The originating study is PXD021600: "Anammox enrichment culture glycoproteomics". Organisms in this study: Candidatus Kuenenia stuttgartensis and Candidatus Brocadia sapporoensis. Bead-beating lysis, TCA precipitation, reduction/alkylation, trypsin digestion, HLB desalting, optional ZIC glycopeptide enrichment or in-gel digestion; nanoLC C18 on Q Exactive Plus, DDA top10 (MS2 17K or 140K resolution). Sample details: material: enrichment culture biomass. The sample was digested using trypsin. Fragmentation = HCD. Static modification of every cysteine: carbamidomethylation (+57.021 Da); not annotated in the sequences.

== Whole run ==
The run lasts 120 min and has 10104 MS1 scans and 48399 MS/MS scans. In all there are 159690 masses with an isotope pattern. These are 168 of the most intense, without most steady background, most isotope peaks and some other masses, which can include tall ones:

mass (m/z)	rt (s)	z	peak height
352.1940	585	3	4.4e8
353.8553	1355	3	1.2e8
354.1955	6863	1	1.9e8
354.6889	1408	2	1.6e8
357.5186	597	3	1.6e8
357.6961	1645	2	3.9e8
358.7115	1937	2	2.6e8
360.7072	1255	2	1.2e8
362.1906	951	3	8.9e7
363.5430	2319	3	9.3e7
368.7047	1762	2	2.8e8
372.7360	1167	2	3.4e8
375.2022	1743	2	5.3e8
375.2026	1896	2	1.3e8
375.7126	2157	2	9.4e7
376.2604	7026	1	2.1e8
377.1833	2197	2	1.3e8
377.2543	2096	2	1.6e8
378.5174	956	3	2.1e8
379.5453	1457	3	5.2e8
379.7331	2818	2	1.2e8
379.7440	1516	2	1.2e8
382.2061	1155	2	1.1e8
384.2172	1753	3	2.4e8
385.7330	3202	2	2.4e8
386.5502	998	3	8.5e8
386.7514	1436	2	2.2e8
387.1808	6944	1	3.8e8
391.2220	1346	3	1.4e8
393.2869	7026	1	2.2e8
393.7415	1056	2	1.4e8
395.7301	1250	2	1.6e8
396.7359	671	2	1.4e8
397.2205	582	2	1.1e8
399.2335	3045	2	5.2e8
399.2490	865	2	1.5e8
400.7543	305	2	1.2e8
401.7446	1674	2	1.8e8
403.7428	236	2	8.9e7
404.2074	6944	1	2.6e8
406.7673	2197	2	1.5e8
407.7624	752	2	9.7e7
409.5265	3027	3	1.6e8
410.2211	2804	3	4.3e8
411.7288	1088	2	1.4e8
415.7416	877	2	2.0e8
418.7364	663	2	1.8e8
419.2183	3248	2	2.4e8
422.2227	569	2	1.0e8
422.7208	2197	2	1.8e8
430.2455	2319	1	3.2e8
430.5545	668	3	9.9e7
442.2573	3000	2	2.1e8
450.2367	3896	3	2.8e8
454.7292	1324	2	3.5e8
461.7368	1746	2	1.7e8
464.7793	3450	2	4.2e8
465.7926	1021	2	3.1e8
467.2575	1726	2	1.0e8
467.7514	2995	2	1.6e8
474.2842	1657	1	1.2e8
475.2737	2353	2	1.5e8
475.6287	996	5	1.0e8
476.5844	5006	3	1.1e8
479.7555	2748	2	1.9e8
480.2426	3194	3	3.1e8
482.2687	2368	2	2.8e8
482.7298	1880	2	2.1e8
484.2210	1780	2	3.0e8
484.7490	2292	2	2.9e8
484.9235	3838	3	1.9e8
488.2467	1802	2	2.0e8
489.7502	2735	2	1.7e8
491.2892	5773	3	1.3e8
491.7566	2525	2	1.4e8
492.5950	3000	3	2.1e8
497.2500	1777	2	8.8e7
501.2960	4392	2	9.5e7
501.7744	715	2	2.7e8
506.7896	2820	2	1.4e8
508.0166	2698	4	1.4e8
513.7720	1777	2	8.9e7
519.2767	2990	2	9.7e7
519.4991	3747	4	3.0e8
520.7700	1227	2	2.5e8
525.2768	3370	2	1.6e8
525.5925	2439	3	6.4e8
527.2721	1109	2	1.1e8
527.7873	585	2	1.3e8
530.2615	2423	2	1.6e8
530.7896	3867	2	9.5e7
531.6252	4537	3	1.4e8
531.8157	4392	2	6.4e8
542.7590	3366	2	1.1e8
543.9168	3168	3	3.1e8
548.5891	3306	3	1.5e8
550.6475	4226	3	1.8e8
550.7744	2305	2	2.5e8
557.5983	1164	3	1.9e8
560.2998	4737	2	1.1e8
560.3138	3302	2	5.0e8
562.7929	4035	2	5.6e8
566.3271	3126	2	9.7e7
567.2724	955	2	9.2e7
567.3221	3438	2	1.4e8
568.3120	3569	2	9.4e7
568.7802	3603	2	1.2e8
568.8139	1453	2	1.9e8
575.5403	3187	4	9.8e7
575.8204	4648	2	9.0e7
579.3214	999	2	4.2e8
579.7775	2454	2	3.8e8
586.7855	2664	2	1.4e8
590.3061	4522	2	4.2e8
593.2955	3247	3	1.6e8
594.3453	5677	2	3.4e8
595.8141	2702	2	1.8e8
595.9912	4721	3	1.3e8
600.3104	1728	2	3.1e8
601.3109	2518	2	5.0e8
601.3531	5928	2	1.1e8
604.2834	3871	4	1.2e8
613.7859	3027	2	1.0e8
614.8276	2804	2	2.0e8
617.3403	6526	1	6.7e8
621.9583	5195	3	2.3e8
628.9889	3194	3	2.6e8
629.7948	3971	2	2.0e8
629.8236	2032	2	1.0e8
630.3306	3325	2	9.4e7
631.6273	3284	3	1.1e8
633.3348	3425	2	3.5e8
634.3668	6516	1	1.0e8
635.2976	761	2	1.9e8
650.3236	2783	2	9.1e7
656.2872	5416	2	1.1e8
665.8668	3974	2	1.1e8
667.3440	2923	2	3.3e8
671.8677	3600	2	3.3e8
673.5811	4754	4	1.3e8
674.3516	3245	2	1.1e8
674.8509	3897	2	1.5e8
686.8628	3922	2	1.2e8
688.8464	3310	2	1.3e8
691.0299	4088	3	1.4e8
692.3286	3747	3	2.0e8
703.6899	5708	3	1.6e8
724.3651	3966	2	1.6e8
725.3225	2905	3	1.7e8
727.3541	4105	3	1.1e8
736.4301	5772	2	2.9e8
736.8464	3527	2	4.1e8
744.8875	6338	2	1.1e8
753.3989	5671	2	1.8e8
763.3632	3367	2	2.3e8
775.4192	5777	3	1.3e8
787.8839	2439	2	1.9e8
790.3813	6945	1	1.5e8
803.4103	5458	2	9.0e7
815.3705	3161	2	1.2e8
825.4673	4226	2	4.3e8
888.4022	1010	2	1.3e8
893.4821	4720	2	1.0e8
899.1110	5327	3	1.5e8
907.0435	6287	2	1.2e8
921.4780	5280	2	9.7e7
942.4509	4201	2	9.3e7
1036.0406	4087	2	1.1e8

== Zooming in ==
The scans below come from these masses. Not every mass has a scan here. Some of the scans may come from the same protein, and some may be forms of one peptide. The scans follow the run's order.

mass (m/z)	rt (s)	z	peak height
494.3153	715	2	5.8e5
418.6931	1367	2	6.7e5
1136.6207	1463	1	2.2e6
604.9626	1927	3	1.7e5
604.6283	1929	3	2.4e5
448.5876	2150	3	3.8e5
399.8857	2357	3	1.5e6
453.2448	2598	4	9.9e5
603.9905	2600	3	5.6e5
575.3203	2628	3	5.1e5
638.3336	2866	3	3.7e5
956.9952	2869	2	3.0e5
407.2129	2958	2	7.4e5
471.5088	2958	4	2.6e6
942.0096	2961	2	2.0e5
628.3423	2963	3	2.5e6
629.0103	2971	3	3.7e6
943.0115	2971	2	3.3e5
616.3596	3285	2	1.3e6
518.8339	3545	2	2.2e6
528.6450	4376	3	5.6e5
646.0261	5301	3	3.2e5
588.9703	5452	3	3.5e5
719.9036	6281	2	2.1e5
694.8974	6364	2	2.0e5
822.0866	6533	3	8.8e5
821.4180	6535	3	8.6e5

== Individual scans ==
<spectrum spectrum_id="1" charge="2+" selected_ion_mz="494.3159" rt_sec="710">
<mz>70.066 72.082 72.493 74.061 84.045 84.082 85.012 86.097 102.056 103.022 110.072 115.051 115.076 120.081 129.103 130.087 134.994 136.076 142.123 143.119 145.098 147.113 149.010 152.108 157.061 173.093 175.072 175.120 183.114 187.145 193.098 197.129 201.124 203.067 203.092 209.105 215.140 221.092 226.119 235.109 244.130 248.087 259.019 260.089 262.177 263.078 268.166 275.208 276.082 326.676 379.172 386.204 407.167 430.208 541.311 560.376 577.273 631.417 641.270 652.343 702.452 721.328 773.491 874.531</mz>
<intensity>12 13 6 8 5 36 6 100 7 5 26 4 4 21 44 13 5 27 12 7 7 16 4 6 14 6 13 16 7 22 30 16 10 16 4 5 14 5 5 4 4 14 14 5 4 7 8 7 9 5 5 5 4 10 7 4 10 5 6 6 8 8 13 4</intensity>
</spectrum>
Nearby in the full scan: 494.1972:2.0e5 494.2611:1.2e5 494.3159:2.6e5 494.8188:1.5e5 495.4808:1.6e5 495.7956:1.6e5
Annotation: 147.11 y1, 275.21 y2, 560.38 y5, 631.42 y6, 702.45 y7, 773.49 y8, 874.53 y9, 215.14 b2, 129.10 y1-H2O, 130.09 y1-NH3, 197.13 b2-H2O, 268.17 b3-H2O, 187.15 a2, 226.12 TAA-H2O internal, 244.13 TAA internal, 74.06 imm T, 84.08 imm K-NH3, 86.10 imm L/I
Proposed peptide: LTAAATAIKK
Match probability: 0.99
Other contenders: none found
From: histidine kinase (KsCSTR_03180, Q1PXZ9, Kuenenia stuttgartiensis)

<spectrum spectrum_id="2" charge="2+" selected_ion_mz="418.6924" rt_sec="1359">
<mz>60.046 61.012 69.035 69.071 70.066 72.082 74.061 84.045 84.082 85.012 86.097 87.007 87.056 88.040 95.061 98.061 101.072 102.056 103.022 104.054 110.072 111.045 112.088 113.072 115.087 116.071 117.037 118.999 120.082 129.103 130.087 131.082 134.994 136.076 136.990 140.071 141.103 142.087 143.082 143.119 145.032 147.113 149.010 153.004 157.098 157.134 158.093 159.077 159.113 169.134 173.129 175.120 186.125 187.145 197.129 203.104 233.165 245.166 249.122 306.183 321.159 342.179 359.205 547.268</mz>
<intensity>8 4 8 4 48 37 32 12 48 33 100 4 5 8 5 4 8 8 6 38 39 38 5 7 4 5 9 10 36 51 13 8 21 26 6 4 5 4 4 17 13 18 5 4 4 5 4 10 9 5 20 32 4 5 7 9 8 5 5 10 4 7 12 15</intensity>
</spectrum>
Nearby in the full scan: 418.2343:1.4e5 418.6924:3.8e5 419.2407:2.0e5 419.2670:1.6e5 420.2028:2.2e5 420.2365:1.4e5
Annotation: 175.12 y1, 359.21 y3, 547.27 y5, 159.08 b2, 158.09 y1-NH3, 342.18 y3-NH3, 74.06 a1, 131.08 a2, 60.05 imm S, 70.07 imm P, 104.05 imm M, 112.09 imm R-NH3
Proposed peptide: TGMGMPSR
Match probability: 0.98
Other contenders: none found
From: Uncharacterized protein (KsCSTR_02750, Q1PY46, Kuenenia stuttgartiensis)

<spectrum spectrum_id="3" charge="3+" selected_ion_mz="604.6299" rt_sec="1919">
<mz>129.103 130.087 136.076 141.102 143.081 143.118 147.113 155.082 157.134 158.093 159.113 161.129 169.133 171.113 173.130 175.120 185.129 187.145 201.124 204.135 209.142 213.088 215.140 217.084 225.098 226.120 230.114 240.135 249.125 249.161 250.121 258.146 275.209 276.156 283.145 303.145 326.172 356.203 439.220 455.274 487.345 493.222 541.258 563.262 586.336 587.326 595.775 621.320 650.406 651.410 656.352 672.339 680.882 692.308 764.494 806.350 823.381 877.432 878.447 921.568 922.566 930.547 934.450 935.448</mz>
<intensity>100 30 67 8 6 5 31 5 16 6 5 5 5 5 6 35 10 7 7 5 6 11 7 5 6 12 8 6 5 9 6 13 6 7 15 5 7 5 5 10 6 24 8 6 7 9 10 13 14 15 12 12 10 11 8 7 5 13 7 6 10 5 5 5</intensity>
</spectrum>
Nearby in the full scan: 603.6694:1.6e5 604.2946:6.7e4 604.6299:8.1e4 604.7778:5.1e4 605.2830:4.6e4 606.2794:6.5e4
Annotation: 147.11 y1, 276.16 y2, 877.43 y7, 439.22 y7++, 563.26 b4, 692.31 b5, 806.35 b6, 934.45 b7, 129.10 y1-H2O, 130.09 y1-NH3, 258.15 y2-H2O, 303.15 b2-NH3, 326.17 PDL internal, 136.08 imm Y, 935.45 b7 isotope
Proposed peptide: YRNEENKPDLFEEK isolated at M+1
Match probability: 0.90
Other contenders: none found
From: histidine kinase (KsCSTR_03180, Q1PXZ9, Kuenenia stuttgartiensis)

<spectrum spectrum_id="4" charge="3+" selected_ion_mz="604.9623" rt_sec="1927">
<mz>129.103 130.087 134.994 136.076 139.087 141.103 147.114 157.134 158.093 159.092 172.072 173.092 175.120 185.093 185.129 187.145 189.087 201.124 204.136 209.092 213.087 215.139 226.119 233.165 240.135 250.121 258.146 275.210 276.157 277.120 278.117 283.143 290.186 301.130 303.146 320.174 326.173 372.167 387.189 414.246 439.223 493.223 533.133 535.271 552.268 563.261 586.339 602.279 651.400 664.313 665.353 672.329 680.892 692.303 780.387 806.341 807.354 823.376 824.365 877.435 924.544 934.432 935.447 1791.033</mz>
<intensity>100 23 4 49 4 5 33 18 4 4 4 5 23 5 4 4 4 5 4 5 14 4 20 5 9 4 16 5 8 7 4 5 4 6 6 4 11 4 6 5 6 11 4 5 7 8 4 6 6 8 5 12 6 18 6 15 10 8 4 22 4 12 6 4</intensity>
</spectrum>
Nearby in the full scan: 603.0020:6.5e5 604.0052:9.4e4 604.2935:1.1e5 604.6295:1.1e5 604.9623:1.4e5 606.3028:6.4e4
Annotation: 147.11 y1, 276.16 y2, 552.27 y4, 665.35 y5, 780.39 y6, 877.44 y7, 439.22 y7++, 320.17 b2, 563.26 b4, 692.30 b5, 806.34 b6, 934.43 b7, 129.10 y1-H2O, 130.09 y1-NH3, 258.15 y2-H2O, 387.19 y3-H2O, 303.15 b2-NH3, 824.37 b13-NH3++, 664.31 a5, 326.17 PDL internal, 136.08 imm Y
Proposed peptide: YRNEENKPDLFEEK isolated at M+2
Match probability: 0.99
Other contenders: none found
From: histidine kinase (KsCSTR_03180, Q1PXZ9, Kuenenia stuttgartiensis)

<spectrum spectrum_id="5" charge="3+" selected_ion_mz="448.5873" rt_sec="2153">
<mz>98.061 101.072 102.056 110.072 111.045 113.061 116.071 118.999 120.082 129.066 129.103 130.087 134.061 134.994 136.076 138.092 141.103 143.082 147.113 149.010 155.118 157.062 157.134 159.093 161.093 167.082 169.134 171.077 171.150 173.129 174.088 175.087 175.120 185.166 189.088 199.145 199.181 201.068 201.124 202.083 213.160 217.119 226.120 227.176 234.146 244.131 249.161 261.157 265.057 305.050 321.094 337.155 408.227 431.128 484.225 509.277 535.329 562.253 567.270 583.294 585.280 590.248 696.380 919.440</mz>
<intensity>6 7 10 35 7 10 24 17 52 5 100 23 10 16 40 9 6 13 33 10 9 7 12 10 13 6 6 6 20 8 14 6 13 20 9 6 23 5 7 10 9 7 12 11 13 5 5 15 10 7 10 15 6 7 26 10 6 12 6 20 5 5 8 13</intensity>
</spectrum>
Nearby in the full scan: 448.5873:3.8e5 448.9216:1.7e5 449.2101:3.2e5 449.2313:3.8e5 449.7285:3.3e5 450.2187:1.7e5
Annotation: 147.11 y1, 919.44 y8, 227.18 b2, 129.10 y1-H2O, 130.09 y1-NH3, 199.18 a2, 102.06 imm E
Proposed peptide: ILVVDDDEKAVK
Match probability: 0.90
Other contenders: none found
From: histidine kinase (KsCSTR_03180, Q1PXZ9, Kuenenia stuttgartiensis)

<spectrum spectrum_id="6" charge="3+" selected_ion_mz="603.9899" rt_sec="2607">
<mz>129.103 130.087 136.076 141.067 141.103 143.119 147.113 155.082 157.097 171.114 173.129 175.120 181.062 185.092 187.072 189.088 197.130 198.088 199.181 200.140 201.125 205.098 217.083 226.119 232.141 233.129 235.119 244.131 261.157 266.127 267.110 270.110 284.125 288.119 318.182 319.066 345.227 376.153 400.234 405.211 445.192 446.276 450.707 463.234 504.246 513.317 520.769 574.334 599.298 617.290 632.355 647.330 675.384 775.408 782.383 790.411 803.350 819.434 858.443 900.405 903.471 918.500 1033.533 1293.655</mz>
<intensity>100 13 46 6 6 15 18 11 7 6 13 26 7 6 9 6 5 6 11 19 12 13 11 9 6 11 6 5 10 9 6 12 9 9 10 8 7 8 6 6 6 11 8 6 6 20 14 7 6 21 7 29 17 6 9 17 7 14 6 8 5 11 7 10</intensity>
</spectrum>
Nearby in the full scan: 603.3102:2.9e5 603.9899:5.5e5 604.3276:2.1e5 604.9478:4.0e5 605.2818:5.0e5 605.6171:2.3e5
Annotation: 175.12 y1, 232.14 y2, 345.23 y3, 446.28 y4, 574.33 y5, 675.38 y6, 790.41 y7, 918.50 y8, 1033.53 y9, 1293.66 y11, 647.33 y11++, 205.10 b2, 318.18 b3, 376.15 PYD internal, 504.25 KPYD internal, 136.08 imm Y
Proposed peptide: FGIAKPYDKDTQTLGR
Match probability: 0.99
Other contenders: none found
From: Cytochrome c551 peroxidase (ccpA, Q1Q0Y1, Kuenenia stuttgartiensis)

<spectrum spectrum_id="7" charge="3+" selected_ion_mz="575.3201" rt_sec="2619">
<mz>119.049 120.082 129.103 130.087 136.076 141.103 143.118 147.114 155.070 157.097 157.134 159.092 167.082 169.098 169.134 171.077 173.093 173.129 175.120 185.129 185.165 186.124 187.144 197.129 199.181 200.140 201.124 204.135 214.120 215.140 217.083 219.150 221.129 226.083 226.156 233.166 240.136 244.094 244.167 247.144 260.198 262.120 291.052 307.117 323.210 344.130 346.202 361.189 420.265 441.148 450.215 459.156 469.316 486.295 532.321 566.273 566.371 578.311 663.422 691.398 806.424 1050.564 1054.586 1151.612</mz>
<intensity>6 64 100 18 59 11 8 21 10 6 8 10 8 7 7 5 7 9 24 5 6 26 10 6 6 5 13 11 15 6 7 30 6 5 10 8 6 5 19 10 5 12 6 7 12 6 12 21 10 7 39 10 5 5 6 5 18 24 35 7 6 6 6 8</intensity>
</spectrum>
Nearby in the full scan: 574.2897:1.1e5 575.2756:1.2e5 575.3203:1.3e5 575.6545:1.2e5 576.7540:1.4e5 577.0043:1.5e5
Annotation: 147.11 y1, 244.17 y2, 469.32 y4, 566.37 y5, 663.42 y6, 1050.56 y10, 1151.61 y11, 247.14 b2, 361.19 b3, 129.10 y1-H2O, 130.09 y1-NH3, 226.16 y2-H2O, 219.15 a2, 323.21 PPK internal, 420.27 PPPK internal, 120.08 imm F
Proposed peptide: VFNVITGSNEPPPKPK
Match probability: 0.99
Other contenders: none found
From: Uncharacterized protein (KsCSTR_02750, Q1PY46, Kuenenia stuttgartiensis)

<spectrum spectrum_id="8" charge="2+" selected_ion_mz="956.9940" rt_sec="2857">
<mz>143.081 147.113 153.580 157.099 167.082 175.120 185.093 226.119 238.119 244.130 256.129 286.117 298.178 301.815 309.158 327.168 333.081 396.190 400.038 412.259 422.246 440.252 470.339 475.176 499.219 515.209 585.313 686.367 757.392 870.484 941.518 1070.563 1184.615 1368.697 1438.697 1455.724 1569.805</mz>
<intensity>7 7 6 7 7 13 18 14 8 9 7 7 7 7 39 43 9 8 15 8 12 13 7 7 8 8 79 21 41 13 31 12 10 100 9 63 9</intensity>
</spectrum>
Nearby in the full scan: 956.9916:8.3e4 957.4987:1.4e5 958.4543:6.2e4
Annotation: 175.12 y1, 585.31 y6, 686.37 y7, 757.39 y8, 870.48 y9, 941.52 y10, 1070.56 y11, 1184.62 y12, 1368.70 y14, 1455.72 y15, 143.08 b2, 244.13 b3, 1438.70 y15-NH3, 226.12 b3-H2O, 327.17 b4-H2O, 440.25 b5-H2O, 157.10 SP-CO internal, 167.08 SP-H2O internal, 185.09 SP internal, 238.12 TPG-H2O internal, 256.13 TPG internal, 298.18 ISP internal, 499.22 PSNEA internal
Proposed peptide: AATTISPSNEAIATPGAANR
Match probability: 0.99
Other contenders: none found
From: Uncharacterized protein (KsCSTR_02750, Q1PY46, Kuenenia stuttgartiensis)

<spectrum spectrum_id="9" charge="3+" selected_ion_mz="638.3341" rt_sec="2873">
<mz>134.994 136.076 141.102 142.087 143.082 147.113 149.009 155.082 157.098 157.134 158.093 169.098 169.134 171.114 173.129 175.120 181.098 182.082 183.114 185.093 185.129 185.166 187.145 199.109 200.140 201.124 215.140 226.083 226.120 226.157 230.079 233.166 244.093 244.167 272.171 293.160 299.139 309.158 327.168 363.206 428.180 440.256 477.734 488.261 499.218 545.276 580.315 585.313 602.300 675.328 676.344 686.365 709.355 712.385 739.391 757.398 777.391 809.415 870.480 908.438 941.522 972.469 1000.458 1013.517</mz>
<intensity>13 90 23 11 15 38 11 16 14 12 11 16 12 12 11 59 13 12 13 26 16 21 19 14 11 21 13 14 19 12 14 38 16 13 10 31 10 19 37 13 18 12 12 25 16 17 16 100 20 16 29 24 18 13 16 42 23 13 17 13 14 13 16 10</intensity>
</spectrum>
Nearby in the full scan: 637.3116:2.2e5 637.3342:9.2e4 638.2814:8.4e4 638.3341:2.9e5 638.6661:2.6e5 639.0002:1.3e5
The same neutral mass as scan 8, in a different charge state and at about the same time. Shared peaks include scan 8's b2, y1, y6, y7, y8, y9 and y10.
Annotation: 175.12 y1, 488.26 y5, 585.31 y6, 293.16 y6++, 686.37 y7, 757.40 y8, 870.48 y9, 941.52 y10, 143.08 b2, 972.47 b10, 158.09 y1-NH3, 739.39 y8-H2O, 676.34 y14-NH3++, 226.12 b3-H2O, 327.17 b4-H2O, 440.26 b5-H2O, 428.18 PSNE internal, 499.22 PSNEA internal
Proposed peptide: AATTISPSNEAIATPGAANR
Match probability: 0.90
Other contenders: none found
From: Uncharacterized protein (KsCSTR_02750, Q1PY46, Kuenenia stuttgartiensis)

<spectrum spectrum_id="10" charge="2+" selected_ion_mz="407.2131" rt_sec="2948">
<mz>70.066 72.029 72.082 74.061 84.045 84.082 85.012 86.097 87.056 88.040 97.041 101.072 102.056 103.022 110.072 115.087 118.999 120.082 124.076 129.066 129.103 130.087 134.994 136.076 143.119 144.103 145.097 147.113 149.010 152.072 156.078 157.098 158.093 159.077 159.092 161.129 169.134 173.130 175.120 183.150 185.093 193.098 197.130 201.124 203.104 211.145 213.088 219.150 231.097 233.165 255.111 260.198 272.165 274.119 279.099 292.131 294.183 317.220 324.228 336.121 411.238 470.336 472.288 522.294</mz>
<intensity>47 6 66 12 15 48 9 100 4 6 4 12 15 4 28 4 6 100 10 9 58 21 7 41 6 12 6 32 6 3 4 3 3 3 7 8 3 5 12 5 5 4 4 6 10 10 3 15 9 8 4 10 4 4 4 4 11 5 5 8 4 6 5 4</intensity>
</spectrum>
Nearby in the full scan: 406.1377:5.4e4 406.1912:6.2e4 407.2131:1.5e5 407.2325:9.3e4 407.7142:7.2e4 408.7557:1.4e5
Annotation: 147.11 y1, 294.18 y2, 522.29 y4, 129.07 b2, 292.13 b3, 129.10 y1-H2O, 130.09 y1-NH3, 274.12 b3-H2O, 101.07 a2, 336.12 GYD internal, 84.08 imm K-NH3, 86.10 imm L/I, 88.04 imm D, 120.08 imm F, 136.08 imm Y
Proposed peptide: AGYDLFK
Match probability: 0.85
Other contenders: none found
From: Cytochrome c551 peroxidase (ccpA, Q1Q0Y1, Kuenenia stuttgartiensis)

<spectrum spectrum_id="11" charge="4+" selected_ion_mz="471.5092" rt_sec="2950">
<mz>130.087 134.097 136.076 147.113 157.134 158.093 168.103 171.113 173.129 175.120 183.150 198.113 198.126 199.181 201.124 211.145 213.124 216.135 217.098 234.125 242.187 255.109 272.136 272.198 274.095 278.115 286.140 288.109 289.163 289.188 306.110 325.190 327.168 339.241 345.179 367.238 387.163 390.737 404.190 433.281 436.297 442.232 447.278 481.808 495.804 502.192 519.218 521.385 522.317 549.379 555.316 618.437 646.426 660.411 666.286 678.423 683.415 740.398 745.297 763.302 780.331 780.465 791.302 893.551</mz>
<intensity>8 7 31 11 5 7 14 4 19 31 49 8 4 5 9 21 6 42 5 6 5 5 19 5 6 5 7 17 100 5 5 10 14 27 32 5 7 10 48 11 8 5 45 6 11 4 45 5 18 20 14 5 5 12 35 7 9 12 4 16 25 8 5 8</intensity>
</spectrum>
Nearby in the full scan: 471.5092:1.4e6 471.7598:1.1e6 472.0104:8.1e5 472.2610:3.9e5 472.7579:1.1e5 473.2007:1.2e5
Annotation: 175.12 y1, 289.16 y2, 404.19 y3, 519.22 y4, 666.29 y5, 780.33 y6, 216.14 b2, 345.18 b3, 442.23 b4, 555.32 b5, 683.42 b6, 780.47 b7, 390.74 b7++, 893.55 b8, 447.28 b8++, 495.80 b9++, 158.09 y1-NH3, 272.14 y2-NH3, 387.16 y3-NH3, 502.19 y4-NH3, 763.30 y6-NH3, 198.13 b2-H2O, 327.17 b3-H2O, 183.15 PI-CO internal, 211.15 PI internal, 242.19 IK internal, 325.19 PIN internal, 339.24 PIK internal, 436.30 PIKP internal, 549.38 PIKPI internal
Proposed peptide: SKEPIKPIPINFDDNR
Match probability: 0.99
Other contenders: none found
From: Cytochrome c551 peroxidase (ccpA, Q1Q0Y1, Kuenenia stuttgartiensis)

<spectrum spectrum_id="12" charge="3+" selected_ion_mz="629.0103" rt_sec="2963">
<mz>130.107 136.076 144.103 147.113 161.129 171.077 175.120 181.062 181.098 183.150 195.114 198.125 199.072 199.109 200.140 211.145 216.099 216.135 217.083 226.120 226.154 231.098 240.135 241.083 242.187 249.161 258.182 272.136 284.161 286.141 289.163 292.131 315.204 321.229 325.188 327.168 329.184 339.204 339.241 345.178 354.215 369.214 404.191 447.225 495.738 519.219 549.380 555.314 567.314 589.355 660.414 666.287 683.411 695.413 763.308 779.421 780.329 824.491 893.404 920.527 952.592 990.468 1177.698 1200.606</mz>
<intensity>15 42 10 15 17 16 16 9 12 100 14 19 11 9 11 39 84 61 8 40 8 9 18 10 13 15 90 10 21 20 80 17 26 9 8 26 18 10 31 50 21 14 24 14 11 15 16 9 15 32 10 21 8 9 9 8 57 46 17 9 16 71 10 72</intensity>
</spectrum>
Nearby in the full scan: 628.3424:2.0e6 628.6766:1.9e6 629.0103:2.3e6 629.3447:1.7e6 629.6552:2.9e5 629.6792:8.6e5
Annotation: 175.12 y1, 289.16 y2, 404.19 y3, 519.22 y4, 666.29 y5, 780.33 y6, 990.47 y8, 495.74 y8++, 1200.61 y10, 216.14 b2, 345.18 b3, 555.31 b5, 683.41 b6, 272.14 y2-NH3, 763.31 y6-NH3, 198.13 b2-H2O, 199.11 b2-NH3, 327.17 b3-H2O, 325.19 PIN internal, 339.24 PIK internal, 549.38 PIKPI internal
Proposed peptide: SKEPIKPIPINFDDNR isolated at M+2
Match probability: 0.99
Other contenders: none found
From: Cytochrome c551 peroxidase (ccpA, Q1Q0Y1, Kuenenia stuttgartiensis)

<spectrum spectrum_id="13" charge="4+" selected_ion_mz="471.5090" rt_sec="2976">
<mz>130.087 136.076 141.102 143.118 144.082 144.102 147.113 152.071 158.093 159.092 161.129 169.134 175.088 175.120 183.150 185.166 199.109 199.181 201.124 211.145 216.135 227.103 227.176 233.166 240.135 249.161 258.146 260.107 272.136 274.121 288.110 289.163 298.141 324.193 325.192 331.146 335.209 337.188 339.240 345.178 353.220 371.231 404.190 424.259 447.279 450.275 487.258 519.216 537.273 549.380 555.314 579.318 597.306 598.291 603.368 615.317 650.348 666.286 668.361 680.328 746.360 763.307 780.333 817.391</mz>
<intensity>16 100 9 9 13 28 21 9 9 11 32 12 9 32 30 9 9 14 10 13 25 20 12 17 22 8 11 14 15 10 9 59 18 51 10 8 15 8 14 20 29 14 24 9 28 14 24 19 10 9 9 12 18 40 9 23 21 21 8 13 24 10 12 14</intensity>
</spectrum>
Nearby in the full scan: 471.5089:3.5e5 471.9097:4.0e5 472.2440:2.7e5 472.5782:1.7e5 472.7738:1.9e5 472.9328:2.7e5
Same precursor as scan 11 and at about the same time. Recurring here: that scan's b5, b8++, y1, y2, y3, y4, y5 and y6.
Annotation: 175.12 y1, 289.16 y2, 404.19 y3, 519.22 y4, 666.29 y5, 780.33 y6, 216.14 b2, 345.18 b3, 555.31 b5, 447.28 b8++, 158.09 y1-NH3, 272.14 y2-NH3, 763.31 y6-NH3, 199.11 b2-NH3, 339.24 PIK internal, 549.38 PIKPI internal
Proposed peptide: SKEPIKPIPINFDDNR
Match probability: 0.99
Other contenders: none found
From: Cytochrome c551 peroxidase (ccpA, Q1Q0Y1, Kuenenia stuttgartiensis)

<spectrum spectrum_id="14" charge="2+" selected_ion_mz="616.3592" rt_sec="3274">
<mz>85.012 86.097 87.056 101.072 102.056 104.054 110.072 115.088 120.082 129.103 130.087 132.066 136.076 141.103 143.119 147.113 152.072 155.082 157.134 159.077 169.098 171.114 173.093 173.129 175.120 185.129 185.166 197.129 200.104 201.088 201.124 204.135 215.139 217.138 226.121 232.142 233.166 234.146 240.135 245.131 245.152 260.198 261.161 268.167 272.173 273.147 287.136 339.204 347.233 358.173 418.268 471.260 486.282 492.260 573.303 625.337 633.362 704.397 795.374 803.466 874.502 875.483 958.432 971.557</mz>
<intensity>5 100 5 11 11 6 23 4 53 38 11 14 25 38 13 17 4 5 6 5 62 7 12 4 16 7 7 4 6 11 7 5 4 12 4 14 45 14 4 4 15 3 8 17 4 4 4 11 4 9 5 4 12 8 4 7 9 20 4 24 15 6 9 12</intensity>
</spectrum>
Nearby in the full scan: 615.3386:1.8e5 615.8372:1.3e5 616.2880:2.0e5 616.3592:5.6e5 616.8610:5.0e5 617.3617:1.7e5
Annotation: 147.11 y1, 234.15 y2, 347.23 y3, 418.27 y4, 633.36 y6, 704.40 y7, 803.47 y8, 874.50 y9, 971.56 y10, 486.28 y10++, 261.16 b2, 129.10 y1-H2O, 130.09 y1-NH3, 233.17 a2, 141.10 PA-CO internal, 143.12 AV-CO internal, 155.08 AT-H2O internal, 157.13 AI-CO internal, 169.10 PA internal, 171.11 AV internal, 173.09 AT internal, 173.13 IS-CO internal, 185.13 AI internal, 201.12 IS internal, 268.17 PAV internal, 287.14 ATN internal, 339.20 PAVA internal, 358.17 ATNA internal, 86.10 imm L/I, 87.06 imm N, 120.08 imm F
Proposed peptide: FIPAVATNAISK
Match probability: 0.99
Other contenders: none found
From: histidine kinase (KsCSTR_03180, Q1PXZ9, Kuenenia stuttgartiensis)

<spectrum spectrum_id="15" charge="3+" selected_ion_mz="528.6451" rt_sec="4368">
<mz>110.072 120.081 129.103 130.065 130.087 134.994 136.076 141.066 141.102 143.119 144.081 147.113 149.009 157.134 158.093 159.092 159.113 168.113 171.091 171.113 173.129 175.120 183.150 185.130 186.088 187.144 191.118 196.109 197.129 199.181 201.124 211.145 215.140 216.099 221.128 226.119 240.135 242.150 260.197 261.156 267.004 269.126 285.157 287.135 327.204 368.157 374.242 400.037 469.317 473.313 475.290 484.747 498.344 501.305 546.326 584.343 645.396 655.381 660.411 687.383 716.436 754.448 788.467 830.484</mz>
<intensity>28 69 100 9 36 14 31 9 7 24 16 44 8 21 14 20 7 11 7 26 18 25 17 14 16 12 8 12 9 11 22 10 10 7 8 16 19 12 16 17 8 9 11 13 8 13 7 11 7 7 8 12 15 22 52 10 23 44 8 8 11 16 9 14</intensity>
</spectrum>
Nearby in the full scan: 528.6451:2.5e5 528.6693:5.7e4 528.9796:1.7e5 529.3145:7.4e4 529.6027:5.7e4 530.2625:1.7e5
Annotation: 147.11 y1, 260.20 y2, 475.29 y4, 546.33 y5, 645.40 y6, 716.44 y7, 830.48 y8, 469.32 b4, 584.34 b5, 655.38 b6, 754.45 b7, 129.10 y1-H2O, 130.09 y1-NH3, 240.14 b2-NH3, 242.15 AVA internal, 269.13 ANT-H2O internal, 285.16 AVN internal, 287.14 ANT internal
Proposed peptide: KQLVDAVNAVANTLK
Match probability: 0.99
Other contenders: none found
From: histidine kinase (KsCSTR_03180, Q1PXZ9, Kuenenia stuttgartiensis)

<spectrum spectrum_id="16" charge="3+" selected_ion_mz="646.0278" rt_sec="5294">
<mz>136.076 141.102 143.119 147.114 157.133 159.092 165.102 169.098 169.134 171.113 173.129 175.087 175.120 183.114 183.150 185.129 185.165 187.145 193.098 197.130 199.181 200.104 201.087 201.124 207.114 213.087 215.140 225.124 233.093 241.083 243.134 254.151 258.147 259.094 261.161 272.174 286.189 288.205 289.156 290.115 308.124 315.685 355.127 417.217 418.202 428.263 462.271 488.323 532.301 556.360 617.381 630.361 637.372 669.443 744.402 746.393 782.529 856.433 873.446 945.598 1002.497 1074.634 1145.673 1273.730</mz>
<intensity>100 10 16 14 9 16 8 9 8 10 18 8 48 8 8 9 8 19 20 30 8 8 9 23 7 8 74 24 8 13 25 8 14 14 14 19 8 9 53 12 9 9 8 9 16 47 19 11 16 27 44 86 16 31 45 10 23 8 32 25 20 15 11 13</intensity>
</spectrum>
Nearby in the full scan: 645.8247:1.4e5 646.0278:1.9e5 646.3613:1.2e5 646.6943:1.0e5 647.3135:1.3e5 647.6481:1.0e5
Annotation: 175.12 y1, 428.26 y4, 556.36 y5, 669.44 y6, 782.53 y7, 945.60 y8, 1074.63 y9, 1145.67 y10, 1273.73 y12, 637.37 y12++, 243.13 b2, 225.12 b2-H2O, 746.39 b14-NH3++, 215.14 a2, 200.10 GAA internal, 254.15 PVG internal, 258.15 SLG internal, 290.12 GYS-H2O internal, 308.12 GYS internal, 136.08 imm Y
Proposed peptide: ELGYSLGAAEYLIKPVGR
Match probability: 0.99
Other contenders: none found
From: histidine kinase (KsCSTR_03180, Q1PXZ9, Kuenenia stuttgartiensis)

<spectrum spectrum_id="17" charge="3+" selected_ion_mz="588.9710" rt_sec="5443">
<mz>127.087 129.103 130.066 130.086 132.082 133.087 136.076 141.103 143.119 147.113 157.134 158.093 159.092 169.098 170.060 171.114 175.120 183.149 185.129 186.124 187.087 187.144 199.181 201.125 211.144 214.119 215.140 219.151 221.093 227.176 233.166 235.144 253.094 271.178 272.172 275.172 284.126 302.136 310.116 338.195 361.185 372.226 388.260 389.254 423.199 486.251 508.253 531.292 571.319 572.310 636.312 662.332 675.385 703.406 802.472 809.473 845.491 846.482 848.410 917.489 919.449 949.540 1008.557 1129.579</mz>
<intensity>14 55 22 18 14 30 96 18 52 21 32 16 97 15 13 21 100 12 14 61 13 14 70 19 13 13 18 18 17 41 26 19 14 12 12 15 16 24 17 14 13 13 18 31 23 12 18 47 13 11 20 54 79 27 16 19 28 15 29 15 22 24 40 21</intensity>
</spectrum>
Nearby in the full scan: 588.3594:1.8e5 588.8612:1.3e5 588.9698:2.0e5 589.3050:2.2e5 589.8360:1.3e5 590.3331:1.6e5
Annotation: 175.12 y1, 531.29 y4, 662.33 y5, 848.41 y6, 919.45 y7, 1129.58 y9, 214.12 b2, 636.31 b6, 917.49 b9, 158.09 y1-NH3, 508.25 y8-NH3++, 186.12 a2, 310.12 GHD internal, 423.20 LGHD internal, 159.09 imm W
Proposed peptide: NVLGHDPLAWMNLER
Match probability: 0.99
Other contenders: none found
From: Uncharacterized protein (KsCSTR_02750, Q1PY46, Kuenenia stuttgartiensis)

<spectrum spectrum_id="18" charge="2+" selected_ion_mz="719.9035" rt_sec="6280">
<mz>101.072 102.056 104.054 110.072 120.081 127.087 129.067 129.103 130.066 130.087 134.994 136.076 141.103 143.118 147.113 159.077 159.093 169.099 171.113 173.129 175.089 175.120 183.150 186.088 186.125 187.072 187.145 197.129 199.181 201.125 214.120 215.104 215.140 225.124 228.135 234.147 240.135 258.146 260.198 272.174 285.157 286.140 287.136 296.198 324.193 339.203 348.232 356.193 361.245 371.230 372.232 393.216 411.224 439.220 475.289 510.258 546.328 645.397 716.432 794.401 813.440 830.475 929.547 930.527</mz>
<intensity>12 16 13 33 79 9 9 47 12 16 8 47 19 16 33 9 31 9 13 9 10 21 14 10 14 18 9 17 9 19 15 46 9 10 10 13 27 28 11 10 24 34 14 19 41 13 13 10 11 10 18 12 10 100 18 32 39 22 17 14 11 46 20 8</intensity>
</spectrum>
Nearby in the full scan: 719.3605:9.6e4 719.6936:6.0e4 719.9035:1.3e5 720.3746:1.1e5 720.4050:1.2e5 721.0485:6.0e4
Against scan 15, the neutral mass is about 145.12 Da lighter. The peaks in common include scan 15's y1, y2, y4, y5, y6, y7 and y8. Moved by the same mass: scan 15's b4 to 324.19 (b3 here), b5 to 439.22 (b4 here), b6 to 510.26 (b5 here).
Annotation: 147.11 y1, 260.20 y2, 361.25 y3, 475.29 y4, 546.33 y5, 645.40 y6, 716.43 y7, 830.48 y8, 929.55 y9, 225.12 b2, 324.19 b3, 439.22 b4, 510.26 b5, 794.40 b8, 129.10 y1-H2O, 130.09 y1-NH3, 197.13 a2, 296.20 a3, 411.22 a4, 285.16 AVN internal, 286.14 VDA internal, 287.14 ANT internal, 356.19 AVNA internal, 101.07 imm Q
Proposed peptide: (pyro)-QLVDAVNAVANTLK
Match probability: 0.99
Other contenders: none found
From: histidine kinase (KsCSTR_03180, Q1PXZ9, Kuenenia stuttgartiensis)

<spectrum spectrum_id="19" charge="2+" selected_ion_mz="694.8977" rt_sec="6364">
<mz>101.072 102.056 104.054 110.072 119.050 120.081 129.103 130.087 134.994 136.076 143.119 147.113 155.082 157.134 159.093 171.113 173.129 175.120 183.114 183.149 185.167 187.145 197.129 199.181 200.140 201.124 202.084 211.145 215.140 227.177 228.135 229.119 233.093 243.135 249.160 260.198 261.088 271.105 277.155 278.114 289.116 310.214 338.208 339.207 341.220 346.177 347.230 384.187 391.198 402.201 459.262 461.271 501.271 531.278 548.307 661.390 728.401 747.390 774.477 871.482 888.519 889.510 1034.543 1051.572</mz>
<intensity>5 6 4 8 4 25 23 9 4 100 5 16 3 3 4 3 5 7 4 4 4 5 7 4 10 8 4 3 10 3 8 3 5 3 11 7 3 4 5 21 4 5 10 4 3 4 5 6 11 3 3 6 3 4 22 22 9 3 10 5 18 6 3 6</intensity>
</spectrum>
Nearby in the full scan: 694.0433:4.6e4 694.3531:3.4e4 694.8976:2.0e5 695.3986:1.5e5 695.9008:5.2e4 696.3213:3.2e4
Annotation: 147.11 y1, 260.20 y2, 347.23 y3, 461.27 y4, 548.31 y5, 661.39 y6, 774.48 y7, 888.52 y8, 1051.57 y9, 338.21 b3, 501.27 b4, 728.40 b6, 129.10 y1-H2O, 130.09 y1-NH3, 531.28 y5-NH3, 871.48 y8-NH3, 197.13 a2, 310.21 a3, 173.13 LS-CO internal, 183.11 LS-H2O internal, 199.18 IL-CO internal, 200.14 NL-CO internal, 201.12 LS internal, 202.08 SN internal, 227.18 IL internal, 228.14 NL internal, 249.16 LY-CO internal, 271.11 SNS-H2O internal, 277.16 LY internal, 278.11 YN internal, 289.12 SNS internal, 341.22 NLL internal, 391.20 LYN internal, 402.20 LSNS internal, 101.07 imm Q, 136.08 imm Y
Proposed peptide: (pyro)-QILYNLLSNSIK
Match probability: 0.99
Other contenders: none found
From: histidine kinase (KsCSTR_03180, Q1PXZ9, Kuenenia stuttgartiensis)

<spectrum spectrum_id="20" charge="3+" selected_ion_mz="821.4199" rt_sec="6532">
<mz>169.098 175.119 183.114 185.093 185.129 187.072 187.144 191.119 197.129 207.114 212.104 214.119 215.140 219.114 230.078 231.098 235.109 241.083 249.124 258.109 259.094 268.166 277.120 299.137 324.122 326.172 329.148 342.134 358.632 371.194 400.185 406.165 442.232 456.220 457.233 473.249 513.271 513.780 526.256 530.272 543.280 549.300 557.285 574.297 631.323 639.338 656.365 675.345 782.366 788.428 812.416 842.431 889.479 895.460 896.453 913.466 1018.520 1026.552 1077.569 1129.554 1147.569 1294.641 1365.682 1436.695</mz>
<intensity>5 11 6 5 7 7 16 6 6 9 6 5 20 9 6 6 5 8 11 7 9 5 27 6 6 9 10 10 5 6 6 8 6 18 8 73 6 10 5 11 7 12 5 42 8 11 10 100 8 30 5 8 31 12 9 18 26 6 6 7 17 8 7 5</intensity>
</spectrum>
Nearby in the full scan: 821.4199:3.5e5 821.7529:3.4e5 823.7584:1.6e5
Annotation: 175.12 y1, 473.25 y4, 574.30 y5, 675.35 y6, 788.43 y7, 889.48 y8, 1018.52 y9, 1147.57 y10, 1294.64 y11, 1365.68 y12, 1436.70 y13, 215.14 b2, 656.37 b6, 842.43 b8, 913.47 b9, 1026.55 b10, 456.22 y4-NH3, 1129.55 y10-H2O, 197.13 b2-H2O, 639.34 b6-NH3, 895.46 b9-H2O, 187.14 a2, 185.13 AI internal, 187.07 AD internal, 191.12 AF-CO internal, 212.10 PN internal, 214.12 NV internal, 219.11 AF internal, 230.08 DN internal, 231.10 ET internal, 241.08 EE-H2O internal, 249.12 FE-CO internal, 258.11 ADA internal, 259.09 EE internal, 277.12 FE internal, 299.14 PNS internal, 329.15 DNV internal, 371.19 ADAI internal, 400.19 DNVA internal, 406.17 FEE internal, 442.23 IDNV internal
Proposed peptide: ITIDNVADAIAAFEETLTTPNSR
Match probability: 0.99
Other contenders: none found
From: Cytochrome c551 peroxidase (ccpA, Q1Q0Y1, Kuenenia stuttgartiensis)

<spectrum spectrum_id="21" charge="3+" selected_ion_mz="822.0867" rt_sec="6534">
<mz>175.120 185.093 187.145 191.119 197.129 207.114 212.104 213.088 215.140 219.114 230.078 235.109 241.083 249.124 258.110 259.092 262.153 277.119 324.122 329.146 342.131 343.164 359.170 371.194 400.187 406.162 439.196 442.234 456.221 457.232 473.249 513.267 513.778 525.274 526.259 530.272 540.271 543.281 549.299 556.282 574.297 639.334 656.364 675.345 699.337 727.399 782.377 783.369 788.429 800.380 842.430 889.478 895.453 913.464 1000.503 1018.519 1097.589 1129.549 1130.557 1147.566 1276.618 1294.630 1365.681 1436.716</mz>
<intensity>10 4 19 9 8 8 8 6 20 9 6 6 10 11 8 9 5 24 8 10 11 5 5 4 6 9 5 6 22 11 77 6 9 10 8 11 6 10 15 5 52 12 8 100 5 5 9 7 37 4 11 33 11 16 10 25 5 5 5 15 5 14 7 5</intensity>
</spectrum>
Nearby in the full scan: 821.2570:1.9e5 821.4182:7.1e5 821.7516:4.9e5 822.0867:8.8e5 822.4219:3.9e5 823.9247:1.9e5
Annotation: 175.12 y1, 262.15 y2, 473.25 y4, 574.30 y5, 675.35 y6, 788.43 y7, 889.48 y8, 1018.52 y9, 1147.57 y10, 1294.63 y11, 1365.68 y12, 1436.72 y13, 215.14 b2, 656.36 b6, 727.40 b7, 842.43 b8, 913.46 b9, 1097.59 b11, 359.17 y3-NH3, 456.22 y4-NH3, 556.28 y5-H2O, 1000.50 y9-H2O, 1129.55 y10-H2O, 1276.62 y11-H2O, 197.13 b2-H2O, 540.27 b5-NH3, 639.33 b6-NH3, 895.45 b9-H2O, 187.15 a2, 191.12 AF-CO internal, 212.10 PN internal, 219.11 AF internal, 230.08 DN internal, 241.08 EE-H2O internal, 249.12 FE-CO internal, 258.11 ADA internal, 259.09 EE internal, 277.12 FE internal, 329.15 DNV internal, 343.16 IDN internal, 371.19 ADAI internal, 400.19 DNVA internal, 406.16 FEE internal, 442.23 IDNV internal, 1130.56 y10-H2O isotope
Proposed peptide: ITIDNVADAIAAFEETLTTPNSR isolated at M+2
Match probability: 0.99
Other contenders: none found
From: Cytochrome c551 peroxidase (ccpA, Q1Q0Y1, Kuenenia stuttgartiensis)

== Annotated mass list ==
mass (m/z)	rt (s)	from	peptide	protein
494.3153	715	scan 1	LTAAATAIKK	histidine kinase (Q1PXZ9)
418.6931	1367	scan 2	TGMGMPSR	Uncharacterized protein (Q1PY46)
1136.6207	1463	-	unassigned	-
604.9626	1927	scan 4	YRNEENKPDLFEEK isolated at M+2	histidine kinase (Q1PXZ9)
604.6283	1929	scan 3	YRNEENKPDLFEEK isolated at M+1	histidine kinase (Q1PXZ9)
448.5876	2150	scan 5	ILVVDDDEKAVK	histidine kinase (Q1PXZ9)
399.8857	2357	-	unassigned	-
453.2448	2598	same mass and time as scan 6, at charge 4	FGIAKPYDKDTQTLGR	ccpA
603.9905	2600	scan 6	FGIAKPYDKDTQTLGR	ccpA
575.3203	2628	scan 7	VFNVITGSNEPPPKPK	Uncharacterized protein (Q1PY46)
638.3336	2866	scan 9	AATTISPSNEAIATPGAANR	Uncharacterized protein (Q1PY46)
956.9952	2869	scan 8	AATTISPSNEAIATPGAANR	Uncharacterized protein (Q1PY46)
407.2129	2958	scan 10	AGYDLFK	ccpA
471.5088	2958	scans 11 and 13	SKEPIKPIPINFDDNR	ccpA
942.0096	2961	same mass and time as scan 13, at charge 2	SKEPIKPIPINFDDNR	ccpA
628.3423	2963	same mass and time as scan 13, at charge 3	SKEPIKPIPINFDDNR	ccpA
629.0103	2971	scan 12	SKEPIKPIPINFDDNR isolated at M+2	ccpA
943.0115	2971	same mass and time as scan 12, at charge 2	SKEPIKPIPINFDDNR isolated at M+2	ccpA
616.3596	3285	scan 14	FIPAVATNAISK	histidine kinase (Q1PXZ9)
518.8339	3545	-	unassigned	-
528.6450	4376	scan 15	KQLVDAVNAVANTLK	histidine kinase (Q1PXZ9)
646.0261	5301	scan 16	ELGYSLGAAEYLIKPVGR	histidine kinase (Q1PXZ9)
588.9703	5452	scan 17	NVLGHDPLAWMNLER	Uncharacterized protein (Q1PY46)
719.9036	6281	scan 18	(pyro)-QLVDAVNAVANTLK	histidine kinase (Q1PXZ9)
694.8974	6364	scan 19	(pyro)-QILYNLLSNSIK	histidine kinase (Q1PXZ9)
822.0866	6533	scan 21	ITIDNVADAIAAFEETLTTPNSR isolated at M+2	ccpA
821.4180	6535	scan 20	ITIDNVADAIAAFEETLTTPNSR	ccpA

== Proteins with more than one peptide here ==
- Scans 1, 3, 4, 5, 14, 15, 16, 18 and 19: 8 peptides of histidine kinase (KsCSTR_03180, Q1PXZ9, Kuenenia stuttgartiensis). These scans cover residues 72-83, 100-113, 233-242, 424-435, 656-688 and 696-707 of its 818 residues.
- Scans 2, 7, 8, 9 and 17: 4 peptides of Uncharacterized protein (KsCSTR_02750, Q1PY46, Kuenenia stuttgartiensis). These scans cover residues 5-19, 73-88, 102-121 and 137-144 of its 201 residues.
- Scans 6, 10, 11, 12, 13, 20 and 21: 4 peptides of Cytochrome c551 peroxidase (ccpA, Q1Q0Y1, Kuenenia stuttgartiensis). These scans cover residues 52-67, 184-206, 224-230 and 251-266 of its 358 residues.